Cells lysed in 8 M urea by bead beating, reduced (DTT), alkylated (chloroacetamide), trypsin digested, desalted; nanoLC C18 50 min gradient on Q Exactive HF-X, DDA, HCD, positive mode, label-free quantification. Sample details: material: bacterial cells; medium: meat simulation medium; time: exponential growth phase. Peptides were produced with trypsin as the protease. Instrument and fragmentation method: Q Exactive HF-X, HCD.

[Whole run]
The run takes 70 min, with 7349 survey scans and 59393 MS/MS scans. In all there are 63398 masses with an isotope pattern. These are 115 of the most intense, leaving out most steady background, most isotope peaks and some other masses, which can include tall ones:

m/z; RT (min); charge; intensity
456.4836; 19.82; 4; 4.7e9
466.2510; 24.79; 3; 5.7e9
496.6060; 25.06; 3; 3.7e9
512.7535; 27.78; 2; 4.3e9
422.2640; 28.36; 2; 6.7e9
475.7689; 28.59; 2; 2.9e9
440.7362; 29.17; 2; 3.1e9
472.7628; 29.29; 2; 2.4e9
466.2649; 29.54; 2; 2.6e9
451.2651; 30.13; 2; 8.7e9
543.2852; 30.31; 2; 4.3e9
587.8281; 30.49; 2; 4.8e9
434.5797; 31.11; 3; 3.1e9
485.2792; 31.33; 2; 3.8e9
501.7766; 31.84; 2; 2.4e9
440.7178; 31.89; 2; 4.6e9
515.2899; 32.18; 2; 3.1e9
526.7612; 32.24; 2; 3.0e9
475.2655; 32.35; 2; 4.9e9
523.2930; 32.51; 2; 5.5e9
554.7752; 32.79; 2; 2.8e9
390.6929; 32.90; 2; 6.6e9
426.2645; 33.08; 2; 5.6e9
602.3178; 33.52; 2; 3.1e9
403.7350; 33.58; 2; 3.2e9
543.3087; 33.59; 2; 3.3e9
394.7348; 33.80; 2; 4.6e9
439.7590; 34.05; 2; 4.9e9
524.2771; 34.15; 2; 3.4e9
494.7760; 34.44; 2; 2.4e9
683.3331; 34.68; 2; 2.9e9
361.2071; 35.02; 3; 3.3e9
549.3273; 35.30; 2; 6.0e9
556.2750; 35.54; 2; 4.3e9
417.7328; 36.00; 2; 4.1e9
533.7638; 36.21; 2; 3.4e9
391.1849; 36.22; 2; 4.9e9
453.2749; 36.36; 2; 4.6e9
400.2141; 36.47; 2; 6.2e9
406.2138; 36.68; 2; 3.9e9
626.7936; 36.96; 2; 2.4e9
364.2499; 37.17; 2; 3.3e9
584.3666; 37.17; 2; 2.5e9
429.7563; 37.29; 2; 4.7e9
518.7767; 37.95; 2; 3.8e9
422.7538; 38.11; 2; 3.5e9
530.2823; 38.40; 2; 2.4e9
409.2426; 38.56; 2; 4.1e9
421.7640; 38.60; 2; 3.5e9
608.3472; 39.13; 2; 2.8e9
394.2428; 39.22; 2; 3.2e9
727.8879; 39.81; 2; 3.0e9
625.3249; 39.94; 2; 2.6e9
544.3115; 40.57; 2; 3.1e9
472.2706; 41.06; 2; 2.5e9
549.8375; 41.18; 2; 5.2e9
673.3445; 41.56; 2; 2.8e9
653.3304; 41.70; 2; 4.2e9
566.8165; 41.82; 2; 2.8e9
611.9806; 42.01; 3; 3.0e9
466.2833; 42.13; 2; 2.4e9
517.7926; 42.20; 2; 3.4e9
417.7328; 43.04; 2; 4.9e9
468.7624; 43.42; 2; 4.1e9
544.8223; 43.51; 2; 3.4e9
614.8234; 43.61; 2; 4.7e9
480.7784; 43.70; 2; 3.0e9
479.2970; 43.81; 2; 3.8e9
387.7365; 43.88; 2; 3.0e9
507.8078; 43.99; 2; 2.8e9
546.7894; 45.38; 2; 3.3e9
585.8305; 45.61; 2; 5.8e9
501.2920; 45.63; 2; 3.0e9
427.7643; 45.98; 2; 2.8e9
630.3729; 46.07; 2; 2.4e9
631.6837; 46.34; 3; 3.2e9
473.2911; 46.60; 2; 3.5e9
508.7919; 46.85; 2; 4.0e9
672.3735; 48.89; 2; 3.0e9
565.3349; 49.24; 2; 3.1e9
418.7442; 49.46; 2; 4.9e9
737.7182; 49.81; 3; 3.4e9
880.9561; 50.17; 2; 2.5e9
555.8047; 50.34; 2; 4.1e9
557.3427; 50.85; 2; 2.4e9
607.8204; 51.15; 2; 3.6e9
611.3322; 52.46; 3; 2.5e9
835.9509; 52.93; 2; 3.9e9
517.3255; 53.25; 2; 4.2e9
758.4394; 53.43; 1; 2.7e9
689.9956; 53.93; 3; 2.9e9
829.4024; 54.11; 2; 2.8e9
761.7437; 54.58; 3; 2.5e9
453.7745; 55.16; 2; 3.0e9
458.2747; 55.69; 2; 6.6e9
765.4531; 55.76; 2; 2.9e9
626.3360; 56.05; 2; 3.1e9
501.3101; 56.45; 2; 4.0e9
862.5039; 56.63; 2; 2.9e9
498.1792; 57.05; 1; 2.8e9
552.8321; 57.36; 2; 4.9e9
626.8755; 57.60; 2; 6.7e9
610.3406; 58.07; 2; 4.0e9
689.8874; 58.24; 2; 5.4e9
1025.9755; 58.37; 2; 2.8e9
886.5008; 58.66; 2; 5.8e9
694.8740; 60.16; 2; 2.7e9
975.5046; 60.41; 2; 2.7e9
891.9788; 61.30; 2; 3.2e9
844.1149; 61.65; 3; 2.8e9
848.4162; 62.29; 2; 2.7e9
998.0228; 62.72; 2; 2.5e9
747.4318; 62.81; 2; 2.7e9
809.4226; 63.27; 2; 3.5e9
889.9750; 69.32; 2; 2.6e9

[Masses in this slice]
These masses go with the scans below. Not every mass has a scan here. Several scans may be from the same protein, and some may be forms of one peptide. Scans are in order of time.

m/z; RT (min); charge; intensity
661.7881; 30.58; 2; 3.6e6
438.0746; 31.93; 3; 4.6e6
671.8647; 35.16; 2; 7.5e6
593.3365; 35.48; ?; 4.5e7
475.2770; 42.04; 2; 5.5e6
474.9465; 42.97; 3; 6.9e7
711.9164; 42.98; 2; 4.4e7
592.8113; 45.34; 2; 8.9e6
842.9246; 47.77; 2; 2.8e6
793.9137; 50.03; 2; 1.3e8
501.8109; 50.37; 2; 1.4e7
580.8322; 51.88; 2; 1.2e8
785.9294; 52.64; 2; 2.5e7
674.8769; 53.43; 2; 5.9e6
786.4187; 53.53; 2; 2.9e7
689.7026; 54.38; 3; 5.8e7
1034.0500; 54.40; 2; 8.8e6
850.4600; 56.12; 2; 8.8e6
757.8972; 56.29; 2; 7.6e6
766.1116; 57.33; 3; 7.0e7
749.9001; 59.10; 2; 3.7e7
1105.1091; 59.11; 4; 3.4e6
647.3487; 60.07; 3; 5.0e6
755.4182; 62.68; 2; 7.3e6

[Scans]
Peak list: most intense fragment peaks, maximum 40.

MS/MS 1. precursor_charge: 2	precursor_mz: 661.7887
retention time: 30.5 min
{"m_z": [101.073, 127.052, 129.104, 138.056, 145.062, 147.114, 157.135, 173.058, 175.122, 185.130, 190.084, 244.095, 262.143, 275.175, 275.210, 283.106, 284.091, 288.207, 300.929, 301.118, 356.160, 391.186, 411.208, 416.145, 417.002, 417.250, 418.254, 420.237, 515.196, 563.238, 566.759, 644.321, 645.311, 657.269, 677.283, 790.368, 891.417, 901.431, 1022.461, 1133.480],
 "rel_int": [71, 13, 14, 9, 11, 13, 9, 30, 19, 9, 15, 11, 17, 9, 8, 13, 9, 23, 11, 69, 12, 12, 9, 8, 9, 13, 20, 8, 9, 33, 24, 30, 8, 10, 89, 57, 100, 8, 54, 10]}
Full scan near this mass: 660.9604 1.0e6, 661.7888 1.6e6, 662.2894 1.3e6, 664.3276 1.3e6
Best candidate: GDQMTINGDEDK - 0.99
Matched peaks: 147.11 y1, 262.14 y2, 391.19 y3, 563.24 y5, 677.28 y6, 790.37 y7, 891.42 y8, 1022.46 y9, 173.06 b2, 301.12 b3, 129.10 y1-H2O, 566.76 y10-H2O++, 283.11 b3-H2O, 284.09 b3-NH3, 515.20 b5-H2O, 145.06 a2, 244.10 int DQ, 416.15 int NGDE, 101.07 imm Q

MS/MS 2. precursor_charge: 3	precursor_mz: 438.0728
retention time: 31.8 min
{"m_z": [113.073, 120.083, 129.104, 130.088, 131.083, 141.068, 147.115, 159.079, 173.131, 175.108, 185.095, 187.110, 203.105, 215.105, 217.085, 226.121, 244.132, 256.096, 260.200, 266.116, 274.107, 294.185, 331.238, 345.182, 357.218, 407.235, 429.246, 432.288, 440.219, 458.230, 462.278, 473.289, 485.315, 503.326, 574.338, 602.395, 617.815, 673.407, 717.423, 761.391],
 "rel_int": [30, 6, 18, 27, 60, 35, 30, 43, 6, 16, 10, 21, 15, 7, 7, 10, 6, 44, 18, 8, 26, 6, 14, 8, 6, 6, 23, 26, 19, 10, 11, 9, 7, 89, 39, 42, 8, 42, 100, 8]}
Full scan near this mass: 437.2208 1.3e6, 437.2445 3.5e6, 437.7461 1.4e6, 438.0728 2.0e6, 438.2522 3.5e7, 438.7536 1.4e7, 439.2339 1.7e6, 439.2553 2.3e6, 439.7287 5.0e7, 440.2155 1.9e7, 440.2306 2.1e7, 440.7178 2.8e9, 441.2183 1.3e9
Best candidate: unidentified

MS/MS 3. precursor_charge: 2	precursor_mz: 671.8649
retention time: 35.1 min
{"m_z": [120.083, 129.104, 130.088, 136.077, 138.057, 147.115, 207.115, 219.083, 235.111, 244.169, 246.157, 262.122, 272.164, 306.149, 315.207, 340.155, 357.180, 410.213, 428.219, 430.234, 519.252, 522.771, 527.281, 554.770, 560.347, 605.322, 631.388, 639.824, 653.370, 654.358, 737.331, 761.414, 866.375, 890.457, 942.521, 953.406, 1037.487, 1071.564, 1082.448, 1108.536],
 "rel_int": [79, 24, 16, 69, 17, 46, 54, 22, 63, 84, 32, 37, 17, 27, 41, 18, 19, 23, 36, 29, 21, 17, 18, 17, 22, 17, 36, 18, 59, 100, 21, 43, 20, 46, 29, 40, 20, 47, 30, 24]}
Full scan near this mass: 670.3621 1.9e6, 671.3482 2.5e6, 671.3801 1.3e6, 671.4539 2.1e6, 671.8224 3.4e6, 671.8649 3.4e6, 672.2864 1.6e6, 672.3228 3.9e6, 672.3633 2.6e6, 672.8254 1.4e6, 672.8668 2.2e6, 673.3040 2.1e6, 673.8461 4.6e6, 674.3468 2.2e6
Best candidate: no reliable match

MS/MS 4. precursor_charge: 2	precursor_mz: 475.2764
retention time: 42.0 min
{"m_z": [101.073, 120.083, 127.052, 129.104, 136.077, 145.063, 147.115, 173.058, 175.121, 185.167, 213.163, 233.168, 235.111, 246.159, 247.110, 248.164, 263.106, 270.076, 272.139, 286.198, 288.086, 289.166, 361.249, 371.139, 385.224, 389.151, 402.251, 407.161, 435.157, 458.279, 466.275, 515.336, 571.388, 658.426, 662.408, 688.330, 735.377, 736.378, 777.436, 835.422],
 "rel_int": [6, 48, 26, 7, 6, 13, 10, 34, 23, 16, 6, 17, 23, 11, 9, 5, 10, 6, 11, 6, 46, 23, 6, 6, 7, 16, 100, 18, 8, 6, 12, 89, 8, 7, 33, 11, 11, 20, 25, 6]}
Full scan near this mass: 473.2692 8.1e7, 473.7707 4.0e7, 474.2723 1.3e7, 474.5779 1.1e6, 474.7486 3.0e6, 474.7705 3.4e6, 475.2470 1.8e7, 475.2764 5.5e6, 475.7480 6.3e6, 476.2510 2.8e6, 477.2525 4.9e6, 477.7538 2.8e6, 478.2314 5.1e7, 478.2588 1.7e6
Best candidate: QYSPLTLK - 0.90
Matched peaks: 147.12 y1, 361.25 y3, 571.39 y5, 286.20 y5++, 658.43 y6, 129.10 y1-H2O, 101.07 a1, 466.28 precursor-H2O++, 136.08 imm Y
Likely interfering peptide: GDDFIINR (2+, m/z 475.25): 173.06 b2, 175.12 y1, 288.09 b3, 289.17 y2, 402.25 y3, 435.16 b4, 515.34 y4, 662.41 y5, 777.44 y6

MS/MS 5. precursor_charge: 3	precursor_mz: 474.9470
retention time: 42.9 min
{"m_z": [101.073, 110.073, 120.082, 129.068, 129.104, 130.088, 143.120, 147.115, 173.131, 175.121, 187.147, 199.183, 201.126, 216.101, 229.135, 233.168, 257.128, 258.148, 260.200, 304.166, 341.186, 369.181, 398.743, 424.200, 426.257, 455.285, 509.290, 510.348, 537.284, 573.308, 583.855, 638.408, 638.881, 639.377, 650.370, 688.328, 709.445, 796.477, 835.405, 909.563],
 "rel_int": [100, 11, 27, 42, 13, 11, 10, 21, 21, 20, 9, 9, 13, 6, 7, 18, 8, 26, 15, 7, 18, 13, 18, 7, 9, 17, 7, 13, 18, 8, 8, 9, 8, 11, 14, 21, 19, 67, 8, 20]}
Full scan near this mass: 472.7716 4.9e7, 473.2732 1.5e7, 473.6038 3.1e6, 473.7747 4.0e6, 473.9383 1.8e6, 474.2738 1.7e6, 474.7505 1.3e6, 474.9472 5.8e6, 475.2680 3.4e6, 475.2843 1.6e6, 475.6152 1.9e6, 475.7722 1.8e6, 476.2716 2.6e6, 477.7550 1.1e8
Best candidate: GAQSGLISAQHILK - 0.99
Matched peaks: 147.12 y1, 260.20 y2, 187.15 y3++, 510.35 y4, 638.41 y5, 709.45 y6, 796.48 y7, 398.74 y7++, 909.56 y8, 455.29 y8++, 583.86 y11++, 129.07 b2, 257.13 b3, 129.10 y1-H2O, 130.09 y1-NH3, 638.88 y12-H2O++, 639.38 y12-NH3++, 101.07 a2, 229.14 a3, 173.13 int IS-CO, 201.13 int IS, 216.10 int QS, 258.15 int SGL, 424.20 int SAQH, 110.07 imm H

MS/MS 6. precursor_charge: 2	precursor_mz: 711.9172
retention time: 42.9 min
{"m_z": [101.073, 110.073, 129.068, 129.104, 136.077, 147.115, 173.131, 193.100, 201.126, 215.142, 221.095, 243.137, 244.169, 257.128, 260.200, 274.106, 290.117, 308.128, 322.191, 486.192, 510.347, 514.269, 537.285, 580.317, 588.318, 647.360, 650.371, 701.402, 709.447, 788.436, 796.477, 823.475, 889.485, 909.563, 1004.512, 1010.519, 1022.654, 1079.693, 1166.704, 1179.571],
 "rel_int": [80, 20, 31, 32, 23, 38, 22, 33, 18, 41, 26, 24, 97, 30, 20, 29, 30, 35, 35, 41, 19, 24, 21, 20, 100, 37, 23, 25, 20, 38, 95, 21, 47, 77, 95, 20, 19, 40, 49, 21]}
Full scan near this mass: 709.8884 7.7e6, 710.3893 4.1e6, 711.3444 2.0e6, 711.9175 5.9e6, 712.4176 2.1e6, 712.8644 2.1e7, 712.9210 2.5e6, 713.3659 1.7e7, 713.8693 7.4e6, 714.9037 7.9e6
Same neutral mass as scan 5, in a different charge state and at about the same time. Recurring here: scan 5's b2, b3, y1, y2, y4, y6, y7 and y8.
Best candidate: GAQSGLISAQHILK - 0.99
Matched peaks: 147.12 y1, 260.20 y2, 510.35 y4, 709.45 y6, 796.48 y7, 909.56 y8, 1022.65 y9, 1166.70 y11, 129.07 b2, 257.13 b3, 514.27 b6, 129.10 y1-H2O, 101.07 a2, 110.07 imm H
Likely interfering peptide: GYSIDTSLPNTTR (2+, m/z 712.86): 221.10 b2, 308.13 b3, 588.32 y5, 701.40 y6, 788.44 y7, 889.49 y8, 1004.51 y9

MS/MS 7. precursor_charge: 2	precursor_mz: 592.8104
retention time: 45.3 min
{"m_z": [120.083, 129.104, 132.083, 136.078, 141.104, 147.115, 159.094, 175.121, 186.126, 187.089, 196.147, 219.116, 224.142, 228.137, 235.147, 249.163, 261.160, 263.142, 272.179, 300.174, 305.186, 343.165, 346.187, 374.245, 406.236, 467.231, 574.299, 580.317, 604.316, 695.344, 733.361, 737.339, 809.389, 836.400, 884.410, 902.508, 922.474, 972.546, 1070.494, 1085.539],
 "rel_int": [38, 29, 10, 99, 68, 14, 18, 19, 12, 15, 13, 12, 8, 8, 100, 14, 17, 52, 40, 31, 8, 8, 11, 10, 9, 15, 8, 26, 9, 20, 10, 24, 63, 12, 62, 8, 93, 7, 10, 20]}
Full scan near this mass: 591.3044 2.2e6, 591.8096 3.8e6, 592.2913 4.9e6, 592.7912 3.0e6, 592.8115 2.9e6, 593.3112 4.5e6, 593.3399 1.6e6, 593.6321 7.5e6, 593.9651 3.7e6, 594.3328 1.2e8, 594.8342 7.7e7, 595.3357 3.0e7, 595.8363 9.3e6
Best candidate: VYLNDLYER - 0.99
Matched peaks: 175.12 y1, 467.23 y3, 580.32 y4, 695.34 y5, 809.39 y6, 922.47 y7, 1085.54 y8, 263.14 b2, 235.15 a2, 228.14 int LN, 343.17 int LND, 136.08 imm Y

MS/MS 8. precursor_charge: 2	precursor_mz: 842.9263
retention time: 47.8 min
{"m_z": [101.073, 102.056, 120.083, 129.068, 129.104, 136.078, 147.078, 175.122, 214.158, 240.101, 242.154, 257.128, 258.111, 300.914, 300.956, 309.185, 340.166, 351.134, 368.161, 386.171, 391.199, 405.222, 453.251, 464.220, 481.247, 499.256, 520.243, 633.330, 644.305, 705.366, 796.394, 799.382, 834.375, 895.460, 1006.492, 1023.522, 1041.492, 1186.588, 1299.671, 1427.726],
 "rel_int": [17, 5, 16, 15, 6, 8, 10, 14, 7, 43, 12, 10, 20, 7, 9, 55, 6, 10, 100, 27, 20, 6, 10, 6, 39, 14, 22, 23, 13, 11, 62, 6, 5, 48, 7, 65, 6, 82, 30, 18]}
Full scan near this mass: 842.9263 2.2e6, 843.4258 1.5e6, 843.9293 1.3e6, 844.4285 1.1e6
Best candidate: EQQLYQVYIESER - 0.99
Matched peaks: 175.12 y1, 391.20 y3, 520.24 y4, 633.33 y5, 796.39 y6, 895.46 y7, 1023.52 y8, 1186.59 y9, 1299.67 y10, 1427.73 y11, 258.11 b2, 386.17 b3, 499.26 b4, 1006.49 y8-NH3, 705.37 y11-H2O++, 240.10 b2-H2O, 368.16 b3-H2O, 481.25 b4-H2O, 644.31 b5-H2O, 102.06 a1, 214.16 int QL-CO, 242.15 int QL, 257.13 int QQ, 101.07 imm Q, 136.08 imm Y

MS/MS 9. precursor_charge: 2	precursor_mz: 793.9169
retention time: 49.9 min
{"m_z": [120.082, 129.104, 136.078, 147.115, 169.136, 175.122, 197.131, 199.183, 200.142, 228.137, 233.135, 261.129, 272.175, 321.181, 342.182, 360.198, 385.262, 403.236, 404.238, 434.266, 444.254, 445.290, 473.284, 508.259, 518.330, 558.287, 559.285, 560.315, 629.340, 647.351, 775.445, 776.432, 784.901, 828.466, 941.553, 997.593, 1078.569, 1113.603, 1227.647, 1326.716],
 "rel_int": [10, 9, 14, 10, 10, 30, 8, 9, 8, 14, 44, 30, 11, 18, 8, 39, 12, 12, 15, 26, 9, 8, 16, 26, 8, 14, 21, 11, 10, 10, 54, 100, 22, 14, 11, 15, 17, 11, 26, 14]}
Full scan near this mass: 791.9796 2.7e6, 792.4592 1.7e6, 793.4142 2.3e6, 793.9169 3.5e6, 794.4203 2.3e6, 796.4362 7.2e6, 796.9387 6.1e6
Best candidate: M[Oxidation]IVNGDISQIDLPR - 0.90
Matched peaks: 175.12 y1, 272.18 y2, 385.26 y3, 828.47 y7, 941.55 y8, 1113.60 y10, 1227.65 y11, 1326.72 y12, 261.13 b2, 360.20 b3, 197.13 b2-CH4SO, 233.14 a2

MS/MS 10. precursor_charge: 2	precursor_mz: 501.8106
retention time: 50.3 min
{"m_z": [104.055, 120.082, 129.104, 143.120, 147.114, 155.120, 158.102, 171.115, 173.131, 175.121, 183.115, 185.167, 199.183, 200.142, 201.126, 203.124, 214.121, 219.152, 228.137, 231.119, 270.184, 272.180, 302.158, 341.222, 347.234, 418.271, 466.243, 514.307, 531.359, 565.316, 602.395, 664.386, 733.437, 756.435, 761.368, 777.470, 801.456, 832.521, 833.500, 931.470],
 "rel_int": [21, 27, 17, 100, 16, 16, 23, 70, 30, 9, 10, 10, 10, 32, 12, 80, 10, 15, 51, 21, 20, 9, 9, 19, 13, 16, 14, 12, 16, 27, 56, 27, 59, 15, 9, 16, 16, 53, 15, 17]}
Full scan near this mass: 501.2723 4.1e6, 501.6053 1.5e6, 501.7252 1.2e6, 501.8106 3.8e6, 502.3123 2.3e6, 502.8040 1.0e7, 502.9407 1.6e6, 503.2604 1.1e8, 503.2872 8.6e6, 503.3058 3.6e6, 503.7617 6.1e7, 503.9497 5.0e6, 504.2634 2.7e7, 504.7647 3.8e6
Best candidate: AVVMAIASLK - 0.99
Matched peaks: 147.11 y1, 347.23 y3, 418.27 y4, 531.36 y5, 602.40 y6, 733.44 y7, 171.12 b2, 270.18 b3, 129.10 y1-H2O, 143.12 a2, 302.16 int VMA, 104.06 imm M

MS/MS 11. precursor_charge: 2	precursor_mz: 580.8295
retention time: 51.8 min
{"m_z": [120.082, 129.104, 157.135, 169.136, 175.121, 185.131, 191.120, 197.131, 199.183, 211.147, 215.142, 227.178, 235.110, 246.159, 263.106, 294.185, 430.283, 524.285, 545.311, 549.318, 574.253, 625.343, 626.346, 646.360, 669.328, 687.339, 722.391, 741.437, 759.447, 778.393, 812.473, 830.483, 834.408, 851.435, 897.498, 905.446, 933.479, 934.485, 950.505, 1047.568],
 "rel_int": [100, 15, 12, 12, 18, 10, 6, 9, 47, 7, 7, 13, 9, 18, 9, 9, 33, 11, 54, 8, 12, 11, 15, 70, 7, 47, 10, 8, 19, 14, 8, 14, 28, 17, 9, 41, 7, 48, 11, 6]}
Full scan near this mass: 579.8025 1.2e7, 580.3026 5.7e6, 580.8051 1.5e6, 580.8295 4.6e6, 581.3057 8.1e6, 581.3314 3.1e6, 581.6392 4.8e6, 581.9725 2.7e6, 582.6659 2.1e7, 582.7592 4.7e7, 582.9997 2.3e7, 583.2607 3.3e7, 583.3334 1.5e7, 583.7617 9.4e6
Best candidate: LIGVNDNFLR - 0.90
Matched peaks: 175.12 y1, 549.32 y4, 778.39 y6, 934.49 y8, 1047.57 y9, 524.29 y9++, 227.18 b2, 199.18 a2, 120.08 imm F

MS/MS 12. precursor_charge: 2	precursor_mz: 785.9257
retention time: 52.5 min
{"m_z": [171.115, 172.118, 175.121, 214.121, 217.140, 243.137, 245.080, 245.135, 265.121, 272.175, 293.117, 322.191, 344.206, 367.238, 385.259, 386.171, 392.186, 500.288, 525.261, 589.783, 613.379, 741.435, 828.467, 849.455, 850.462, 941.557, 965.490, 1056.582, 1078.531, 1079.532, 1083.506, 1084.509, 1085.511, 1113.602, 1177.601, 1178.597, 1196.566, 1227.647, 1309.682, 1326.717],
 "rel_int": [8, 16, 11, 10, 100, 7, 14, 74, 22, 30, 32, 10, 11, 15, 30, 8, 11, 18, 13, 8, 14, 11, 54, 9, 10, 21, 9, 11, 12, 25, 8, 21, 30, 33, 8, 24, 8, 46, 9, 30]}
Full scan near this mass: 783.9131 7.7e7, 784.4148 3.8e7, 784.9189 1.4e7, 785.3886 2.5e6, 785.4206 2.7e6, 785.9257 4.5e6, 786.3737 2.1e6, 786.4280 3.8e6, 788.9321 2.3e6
Against scan 9, this peptide measures about 15.98 Da lighter. Recurring here: scan 9's y1, y2, y3, y7, y8, y10, y11 and y12.
Best candidate: MIVNGDISQIDLPR - 0.99
Matched peaks: 175.12 y1, 272.18 y2, 385.26 y3, 500.29 y4, 613.38 y5, 741.44 y6, 828.47 y7, 941.56 y8, 1056.58 y9, 1113.60 y10, 1227.65 y11, 1326.72 y12, 245.14 b2, 344.21 b3, 1309.68 y12-NH3, 217.14 a2, 214.12 int VN, 386.17 int VNGD
Likely interfering peptide: EYVVNDGDIIEFR (2+, m/z 784.89): 293.12 b2, 322.19 y2, 392.19 b3, 849.46 y7, 1078.53 y9, 1177.60 y10

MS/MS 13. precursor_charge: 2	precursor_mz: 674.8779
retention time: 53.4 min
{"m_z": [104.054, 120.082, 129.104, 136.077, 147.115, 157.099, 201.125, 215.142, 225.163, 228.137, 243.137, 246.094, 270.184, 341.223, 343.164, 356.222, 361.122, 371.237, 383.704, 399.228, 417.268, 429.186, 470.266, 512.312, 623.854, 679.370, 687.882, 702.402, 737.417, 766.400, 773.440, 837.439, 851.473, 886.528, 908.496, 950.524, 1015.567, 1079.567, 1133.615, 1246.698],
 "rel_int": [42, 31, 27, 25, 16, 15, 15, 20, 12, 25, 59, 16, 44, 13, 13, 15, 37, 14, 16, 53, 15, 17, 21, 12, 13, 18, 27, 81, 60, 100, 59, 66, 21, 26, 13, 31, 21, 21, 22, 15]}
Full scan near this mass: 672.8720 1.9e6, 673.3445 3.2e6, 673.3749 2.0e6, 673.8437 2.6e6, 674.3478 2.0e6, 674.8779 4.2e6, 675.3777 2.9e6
Best candidate: GVIEIAPLAYM[Oxidation]R - 0.90
Matched peaks: 766.40 y6, 383.70 y6++, 837.44 y7, 950.52 y8, 1079.57 y9, 157.10 b2, 270.18 b3, 399.23 b4, 512.31 b5, 702.40 y6-CH4SO, 773.44 y7-CH4SO, 886.53 y8-CH4SO, 1015.57 y9-CH4SO, 129.10 a2, 356.22 int IEI, 104.05 imm M, 136.08 imm Y

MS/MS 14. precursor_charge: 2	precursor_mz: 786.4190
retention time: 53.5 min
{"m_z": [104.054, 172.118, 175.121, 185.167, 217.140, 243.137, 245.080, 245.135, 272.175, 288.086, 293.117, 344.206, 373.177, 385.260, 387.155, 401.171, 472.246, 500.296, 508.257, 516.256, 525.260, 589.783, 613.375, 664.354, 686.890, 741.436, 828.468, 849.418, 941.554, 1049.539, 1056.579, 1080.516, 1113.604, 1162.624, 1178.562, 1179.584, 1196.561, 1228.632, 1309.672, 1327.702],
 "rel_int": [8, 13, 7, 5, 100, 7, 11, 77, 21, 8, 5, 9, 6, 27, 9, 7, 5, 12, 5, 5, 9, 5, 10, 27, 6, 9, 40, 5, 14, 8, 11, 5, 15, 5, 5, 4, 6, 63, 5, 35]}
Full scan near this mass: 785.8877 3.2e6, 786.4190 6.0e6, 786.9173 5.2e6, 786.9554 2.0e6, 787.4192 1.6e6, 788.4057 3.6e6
Compared with scan 12, the neutral mass is about 0.99 Da heavier. The peaks in common include that scan's y2, y3, y5, y6, y7, y8, y9 and y10. Moved by the same mass: scan 12's y11 to 1228.63, y12 to 1327.70.
Best candidate: MIVN[Deamidated]GDISQIDLPR - 0.99
Matched peaks: 175.12 y1, 272.18 y2, 385.26 y3, 613.38 y5, 741.44 y6, 828.47 y7, 941.55 y8, 1056.58 y9, 1113.60 y10, 1228.63 y11, 1327.70 y12, 664.35 y12++, 245.14 b2, 344.21 b3, 516.26 b5, 217.14 a2, 288.09 int N[Deamidated]GD, 373.18 int GDIS, 387.16 int VN[Deamidated]GD, 401.17 int N[Deamidated]GDI, 104.05 imm M

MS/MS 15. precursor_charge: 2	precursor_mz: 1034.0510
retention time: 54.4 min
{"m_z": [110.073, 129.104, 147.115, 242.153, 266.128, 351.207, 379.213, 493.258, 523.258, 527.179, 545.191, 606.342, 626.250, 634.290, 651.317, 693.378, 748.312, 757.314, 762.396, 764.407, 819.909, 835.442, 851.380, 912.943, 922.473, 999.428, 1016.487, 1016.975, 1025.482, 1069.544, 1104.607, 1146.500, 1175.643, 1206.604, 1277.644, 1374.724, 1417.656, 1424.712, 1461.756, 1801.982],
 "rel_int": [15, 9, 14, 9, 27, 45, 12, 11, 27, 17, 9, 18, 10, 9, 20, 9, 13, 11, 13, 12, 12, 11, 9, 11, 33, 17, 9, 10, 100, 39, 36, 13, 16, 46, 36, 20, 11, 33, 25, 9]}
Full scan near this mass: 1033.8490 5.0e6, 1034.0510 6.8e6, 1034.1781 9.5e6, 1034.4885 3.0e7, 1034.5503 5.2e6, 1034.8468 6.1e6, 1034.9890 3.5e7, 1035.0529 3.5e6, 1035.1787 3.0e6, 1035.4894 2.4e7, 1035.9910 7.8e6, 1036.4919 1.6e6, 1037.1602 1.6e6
Best candidate: HQINISPTDVVSAVTMAQR - 0.90
Matched peaks: 1374.72 y13, 1461.76 y14, 1801.98 y17, 266.13 b2, 379.21 b3, 493.26 b4, 606.34 b5, 693.38 b6, 110.07 imm H
Likely interfering peptide: ENGEDVFAHFSAIQGDGFK (2+, m/z 1034.49): 147.12 y1, 351.21 y3, 523.26 y5, 545.19 b5, 651.32 y6, 764.41 y7, 835.44 y8, 922.47 y9, 999.43 b9, 1069.54 y10, 1146.50 b10, 1206.60 y11, 1277.64 y12, 1417.66 b13, 1424.71 y13

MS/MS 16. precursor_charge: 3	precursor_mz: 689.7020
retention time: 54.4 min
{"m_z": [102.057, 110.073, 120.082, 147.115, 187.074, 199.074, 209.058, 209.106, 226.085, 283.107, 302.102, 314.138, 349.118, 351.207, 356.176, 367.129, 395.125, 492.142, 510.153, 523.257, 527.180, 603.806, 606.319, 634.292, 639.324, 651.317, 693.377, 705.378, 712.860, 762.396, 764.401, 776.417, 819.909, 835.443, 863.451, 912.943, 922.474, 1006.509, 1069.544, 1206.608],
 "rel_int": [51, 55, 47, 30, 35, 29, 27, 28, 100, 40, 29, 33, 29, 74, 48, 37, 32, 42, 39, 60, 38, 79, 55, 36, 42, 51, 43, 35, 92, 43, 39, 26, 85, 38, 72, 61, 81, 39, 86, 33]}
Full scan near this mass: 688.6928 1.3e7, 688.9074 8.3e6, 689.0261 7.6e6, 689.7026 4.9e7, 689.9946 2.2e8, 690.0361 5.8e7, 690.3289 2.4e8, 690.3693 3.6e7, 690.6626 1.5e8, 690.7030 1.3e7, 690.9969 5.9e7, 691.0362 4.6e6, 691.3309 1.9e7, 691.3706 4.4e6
Best candidate: HQINISPTDVVSAVTMAQR - 0.90
Matched peaks: 705.38 y6, 776.42 y7, 863.45 y8, 693.38 b6, 1006.51 b9, 110.07 imm H
Likely interfering peptide: ENGEDVFAHFSAIQGDGFK (3+, m/z 689.99): 147.12 y1, 351.21 y3, 523.26 y5, 651.32 y6, 764.40 y7, 835.44 y8, 922.47 y9, 1069.54 y10, 1206.61 y11

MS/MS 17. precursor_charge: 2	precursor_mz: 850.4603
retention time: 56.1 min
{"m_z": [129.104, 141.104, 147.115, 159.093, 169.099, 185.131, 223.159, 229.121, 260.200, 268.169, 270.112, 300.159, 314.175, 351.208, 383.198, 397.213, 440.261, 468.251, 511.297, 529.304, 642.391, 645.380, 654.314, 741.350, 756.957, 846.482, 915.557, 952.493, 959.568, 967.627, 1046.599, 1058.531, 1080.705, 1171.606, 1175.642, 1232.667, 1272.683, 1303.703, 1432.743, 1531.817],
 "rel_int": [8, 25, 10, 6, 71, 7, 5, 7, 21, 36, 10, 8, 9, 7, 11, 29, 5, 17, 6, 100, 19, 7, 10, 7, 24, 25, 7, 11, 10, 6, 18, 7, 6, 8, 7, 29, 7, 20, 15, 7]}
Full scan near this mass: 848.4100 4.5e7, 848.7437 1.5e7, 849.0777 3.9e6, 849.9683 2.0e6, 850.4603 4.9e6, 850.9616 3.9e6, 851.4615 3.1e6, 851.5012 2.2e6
Best candidate: PAVEAGESLGFLPGDLK - 0.99
Matched peaks: 147.12 y1, 260.20 y2, 529.30 y5, 642.39 y6, 846.48 y8, 959.57 y9, 1046.60 y10, 1175.64 y11, 1232.67 y12, 1303.70 y13, 1432.74 y14, 1531.82 y15, 169.10 b2, 268.17 b3, 397.21 b4, 468.25 b5, 654.31 b7, 741.35 b8, 1058.53 b11, 1171.61 b12, 129.10 y1-H2O, 511.30 y5-H2O, 141.10 a2, 229.12 int VE, 270.11 int PGD, 300.16 int AVE, 383.20 int LPGD

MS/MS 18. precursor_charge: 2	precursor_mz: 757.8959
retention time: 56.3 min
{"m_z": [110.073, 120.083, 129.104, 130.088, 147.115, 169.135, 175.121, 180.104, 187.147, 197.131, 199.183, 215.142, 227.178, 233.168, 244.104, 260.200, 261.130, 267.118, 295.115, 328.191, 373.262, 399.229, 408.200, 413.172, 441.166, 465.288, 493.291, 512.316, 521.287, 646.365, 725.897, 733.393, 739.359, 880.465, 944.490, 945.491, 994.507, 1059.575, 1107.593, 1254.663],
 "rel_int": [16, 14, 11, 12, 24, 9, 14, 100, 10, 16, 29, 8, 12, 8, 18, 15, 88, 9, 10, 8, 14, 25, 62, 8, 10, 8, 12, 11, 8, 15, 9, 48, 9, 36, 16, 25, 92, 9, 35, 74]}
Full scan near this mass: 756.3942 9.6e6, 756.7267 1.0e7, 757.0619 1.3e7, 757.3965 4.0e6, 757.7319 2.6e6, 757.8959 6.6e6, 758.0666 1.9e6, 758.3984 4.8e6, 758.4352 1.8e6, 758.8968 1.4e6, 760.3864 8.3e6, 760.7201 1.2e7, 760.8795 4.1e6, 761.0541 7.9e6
Best candidate: IM[Oxidation]FINFSSADVVR - 0.99
Matched peaks: 175.12 y1, 373.26 y3, 646.37 y6, 733.39 y7, 880.47 y8, 994.51 y9, 1107.59 y10, 1254.66 y11, 261.13 b2, 408.20 b3, 521.29 b4, 197.13 b2-CH4SO, 493.29 a4, 725.90 precursor-CH4SO++, 267.12 int M[Oxidation]F-CO, 295.12 int M[Oxidation]F, 120.08 imm F

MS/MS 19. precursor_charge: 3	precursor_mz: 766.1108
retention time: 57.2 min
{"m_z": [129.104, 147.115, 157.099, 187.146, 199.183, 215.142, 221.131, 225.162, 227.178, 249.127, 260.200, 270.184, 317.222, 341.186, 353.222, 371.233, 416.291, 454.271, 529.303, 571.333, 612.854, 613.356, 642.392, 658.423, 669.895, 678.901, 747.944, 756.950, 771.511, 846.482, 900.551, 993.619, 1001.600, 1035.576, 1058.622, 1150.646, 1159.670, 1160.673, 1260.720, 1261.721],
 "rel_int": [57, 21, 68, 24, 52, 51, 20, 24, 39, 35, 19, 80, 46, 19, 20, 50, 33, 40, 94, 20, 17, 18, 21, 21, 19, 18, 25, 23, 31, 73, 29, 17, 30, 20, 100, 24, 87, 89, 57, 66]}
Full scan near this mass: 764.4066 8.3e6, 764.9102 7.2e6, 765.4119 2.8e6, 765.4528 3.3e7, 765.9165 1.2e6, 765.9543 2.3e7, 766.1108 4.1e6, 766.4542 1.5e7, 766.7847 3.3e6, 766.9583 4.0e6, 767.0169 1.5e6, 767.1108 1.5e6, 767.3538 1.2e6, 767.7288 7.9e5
Relative to scan 17, the neutral mass is about 596.40 Da heavier. Recurring here: that scan's y1, y2, y5, y6 and y8. Shifted by that mass: scan 17's b4 to 993.62 (b9 here).
Best candidate: IIITRPAVEAGESLGFLPGDLK - 0.80; alternatively IILTRPAVEAGESLGFLPGDLK - 0.05; alternatively ILLTRPAVEAGESLGFLPGDLK - 0.05
The sequence fits with Ile and with Leu.
Matched peaks (top candidate): 147.12 y1, 260.20 y2, 529.30 y5, 642.39 y6, 846.48 y8, 1035.58 y20++, 227.18 b2, 993.62 b9, 129.10 y1-H2O, 199.18 a2
Likely interfering peptide: GVLTTGTEIEIVGLK (2+, m/z 765.45): 157.10 b2, 270.18 b3, 317.22 y3, 371.23 b4, 416.29 y4, 658.42 y6, 771.51 y7, 900.55 y8, 1001.60 y9, 1058.62 y10, 1159.67 y11, 1260.72 y12

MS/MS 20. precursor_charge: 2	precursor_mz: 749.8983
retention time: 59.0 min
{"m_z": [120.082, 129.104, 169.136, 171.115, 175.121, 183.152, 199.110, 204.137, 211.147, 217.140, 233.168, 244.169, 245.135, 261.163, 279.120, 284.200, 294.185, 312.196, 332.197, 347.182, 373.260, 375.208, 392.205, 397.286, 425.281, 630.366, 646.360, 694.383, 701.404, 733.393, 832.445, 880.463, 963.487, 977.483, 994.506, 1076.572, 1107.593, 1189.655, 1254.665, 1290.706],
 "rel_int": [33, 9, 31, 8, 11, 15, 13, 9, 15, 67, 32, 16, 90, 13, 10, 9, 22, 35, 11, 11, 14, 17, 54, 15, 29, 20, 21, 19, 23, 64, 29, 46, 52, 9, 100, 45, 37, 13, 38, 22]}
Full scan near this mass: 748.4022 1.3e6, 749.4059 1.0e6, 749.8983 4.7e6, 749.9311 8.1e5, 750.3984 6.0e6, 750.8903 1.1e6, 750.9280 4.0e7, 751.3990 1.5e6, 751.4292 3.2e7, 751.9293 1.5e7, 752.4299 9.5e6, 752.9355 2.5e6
Against scan 18, this peptide measures about 16.00 Da lighter. The peaks in common include scan 18's y1, y3, y6, y7, y8, y9, y10 and y11. Moved by the same mass: scan 18's b2 to 245.14, b3 to 392.21.
Best candidate: IMFINFSSADVVR - 0.99
Matched peaks: 175.12 y1, 373.26 y3, 646.36 y6, 733.39 y7, 880.46 y8, 994.51 y9, 1107.59 y10, 1254.67 y11, 245.14 b2, 392.21 b3, 977.48 y9-NH3, 217.14 a2, 233.17 int FI-CO, 261.16 int FI, 279.12 int MF, 375.21 int FIN, 120.08 imm F

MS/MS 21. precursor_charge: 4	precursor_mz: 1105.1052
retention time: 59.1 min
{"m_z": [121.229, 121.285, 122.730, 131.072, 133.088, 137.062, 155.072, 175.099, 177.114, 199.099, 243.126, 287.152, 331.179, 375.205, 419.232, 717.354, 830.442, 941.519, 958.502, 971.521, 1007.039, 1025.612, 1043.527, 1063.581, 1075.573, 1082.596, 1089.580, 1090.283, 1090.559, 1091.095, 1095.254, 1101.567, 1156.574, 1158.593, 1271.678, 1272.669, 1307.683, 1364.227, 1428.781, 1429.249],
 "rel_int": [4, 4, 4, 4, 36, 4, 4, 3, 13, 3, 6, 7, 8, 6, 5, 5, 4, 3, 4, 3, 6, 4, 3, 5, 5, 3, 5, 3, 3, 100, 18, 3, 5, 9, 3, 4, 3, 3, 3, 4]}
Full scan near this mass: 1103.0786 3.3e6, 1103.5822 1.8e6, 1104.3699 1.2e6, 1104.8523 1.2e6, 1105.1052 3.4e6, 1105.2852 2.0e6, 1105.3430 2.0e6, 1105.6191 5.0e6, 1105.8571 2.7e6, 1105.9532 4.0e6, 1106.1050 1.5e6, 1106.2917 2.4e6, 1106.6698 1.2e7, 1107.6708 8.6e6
Best candidate: no reliable match

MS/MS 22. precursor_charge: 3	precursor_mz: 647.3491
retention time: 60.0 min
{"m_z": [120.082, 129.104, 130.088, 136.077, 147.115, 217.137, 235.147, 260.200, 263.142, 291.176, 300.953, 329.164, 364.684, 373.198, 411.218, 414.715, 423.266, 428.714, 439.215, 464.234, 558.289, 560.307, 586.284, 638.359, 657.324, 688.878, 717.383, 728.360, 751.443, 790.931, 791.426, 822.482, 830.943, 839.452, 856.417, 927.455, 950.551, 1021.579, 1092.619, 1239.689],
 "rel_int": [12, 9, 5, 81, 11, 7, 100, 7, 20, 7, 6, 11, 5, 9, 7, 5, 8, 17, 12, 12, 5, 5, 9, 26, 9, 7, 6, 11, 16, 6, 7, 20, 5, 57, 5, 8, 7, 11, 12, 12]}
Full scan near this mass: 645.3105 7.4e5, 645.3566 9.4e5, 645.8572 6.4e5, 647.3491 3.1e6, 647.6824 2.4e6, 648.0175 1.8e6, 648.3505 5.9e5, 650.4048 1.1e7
Best candidate: YVPFGHFAAQALSQYLK - 0.99
Matched peaks: 147.12 y1, 260.20 y2, 423.27 y3, 638.36 y5, 751.44 y6, 822.48 y7, 950.55 y8, 1021.58 y9, 1092.62 y10, 1239.69 y11, 688.88 y12++, 717.38 y13++, 790.93 y14++, 839.45 y15++, 263.14 b2, 129.10 y1-H2O, 130.09 y1-NH3, 830.94 y15-NH3++, 235.15 a2, 439.22 int PFGH, 586.28 int PFGHF, 657.32 int PFGHFA, 120.08 imm F, 136.08 imm Y, 791.43 y14++ isotope

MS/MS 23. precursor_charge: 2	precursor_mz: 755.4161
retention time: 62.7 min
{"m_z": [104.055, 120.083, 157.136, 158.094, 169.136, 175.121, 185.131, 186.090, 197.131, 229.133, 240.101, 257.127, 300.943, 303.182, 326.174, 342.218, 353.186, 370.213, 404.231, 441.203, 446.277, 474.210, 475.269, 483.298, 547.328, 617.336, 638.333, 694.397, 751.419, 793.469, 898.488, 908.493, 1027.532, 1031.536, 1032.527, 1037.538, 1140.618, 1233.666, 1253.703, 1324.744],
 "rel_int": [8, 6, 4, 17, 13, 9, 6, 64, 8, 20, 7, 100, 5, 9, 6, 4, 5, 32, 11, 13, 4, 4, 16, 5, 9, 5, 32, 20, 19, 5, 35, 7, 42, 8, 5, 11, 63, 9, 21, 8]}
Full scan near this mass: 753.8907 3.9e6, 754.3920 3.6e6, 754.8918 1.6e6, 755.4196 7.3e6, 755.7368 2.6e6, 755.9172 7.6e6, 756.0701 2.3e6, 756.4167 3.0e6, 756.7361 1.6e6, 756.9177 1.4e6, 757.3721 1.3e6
Best candidate: NAAILEFLYATGAR - 0.99
Matched peaks: 175.12 y1, 303.18 y3, 404.23 y4, 475.27 y5, 638.33 y6, 751.42 y7, 898.49 y8, 1027.53 y9, 1140.62 y10, 1253.70 y11, 1324.74 y12, 186.09 b2, 257.13 b3, 370.21 b4, 483.30 b5, 240.10 b3-NH3, 353.19 b4-NH3, 158.09 a2, 229.13 a3, 342.22 a4, 157.14 int AI-CO, 185.13 int AI, 120.08 imm F

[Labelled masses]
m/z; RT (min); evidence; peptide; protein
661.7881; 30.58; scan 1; GDQMTINGDEDK; PhoH-like protein (A0A9Q3XVX3)
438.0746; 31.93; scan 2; unlabelled; -
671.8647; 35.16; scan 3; unlabelled; -
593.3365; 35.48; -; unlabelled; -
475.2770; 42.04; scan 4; QYSPLTLK; xerC
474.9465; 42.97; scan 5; GAQSGLISAQHILK; PhoH-like protein (A0A9Q3XVX3)
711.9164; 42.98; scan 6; GAQSGLISAQHILK; PhoH-like protein (A0A9Q3XVX3)
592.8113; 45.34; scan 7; VYLNDLYER; xerC
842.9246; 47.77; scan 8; EQQLYQVYIESER; xerC
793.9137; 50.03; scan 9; M[Oxidation]IVNGDISQIDLPR; PhoH-like protein (A0A9Q3XVX3)
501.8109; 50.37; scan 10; AVVMAIASLK; PhoH-like protein (A0A9Q3XVX3)
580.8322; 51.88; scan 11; LIGVNDNFLR; PhoH-like protein (A0A9Q3XVX3)
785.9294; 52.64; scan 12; MIVNGDISQIDLPR; PhoH-like protein (A0A9Q3XVX3)
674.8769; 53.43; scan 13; GVIEIAPLAYM[Oxidation]R; PhoH-like protein (A0A9Q3XVX3)
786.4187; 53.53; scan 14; MIVN[Deamidated]GDISQIDLPR; PhoH-like protein (A0A9Q3XVX3)
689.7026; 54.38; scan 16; HQINISPTDVVSAVTMAQR; PhoH-like protein (A0A9Q3XVX3)
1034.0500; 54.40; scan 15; HQINISPTDVVSAVTMAQR; PhoH-like protein (A0A9Q3XVX3)
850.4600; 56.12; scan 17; PAVEAGESLGFLPGDLK; PhoH-like protein (A0A9Q3XVX3)
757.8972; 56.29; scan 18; IM[Oxidation]FINFSSADVVR; PhoH-like protein (A0A9Q3XVX3)
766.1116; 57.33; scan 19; IIITRPAVEAGESLGFLPGDLK (I or L uncertain); PhoH-like protein (A0A9Q3XVX3)
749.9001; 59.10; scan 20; IMFINFSSADVVR; PhoH-like protein (A0A9Q3XVX3)
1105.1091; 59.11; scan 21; unlabelled; -
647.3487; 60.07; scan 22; YVPFGHFAAQALSQYLK; xerC
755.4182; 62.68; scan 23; NAAILEFLYATGAR; xerC

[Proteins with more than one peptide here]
- Scans 1, 5, 6, 9, 10, 11, 12, 13, 14, 15, 16, 17, 18, 19 and 20: 10 peptides of PhoH-like protein (C122C_0610, A0A9Q3XVX3). These scans cover residues 20-29, 43-54, 71-89, 146-155, 162-183, 213-224, 259-286 and 291-303 of its 336 residues.
- Scans 4, 7, 8, 22 and 23: 5 peptides of Tyrosine recombinase XerC (xerC, A0A9Q3XVD6). These scans cover residues 5-25, 57-65, 136-149 and 179-195 of its 303 residues.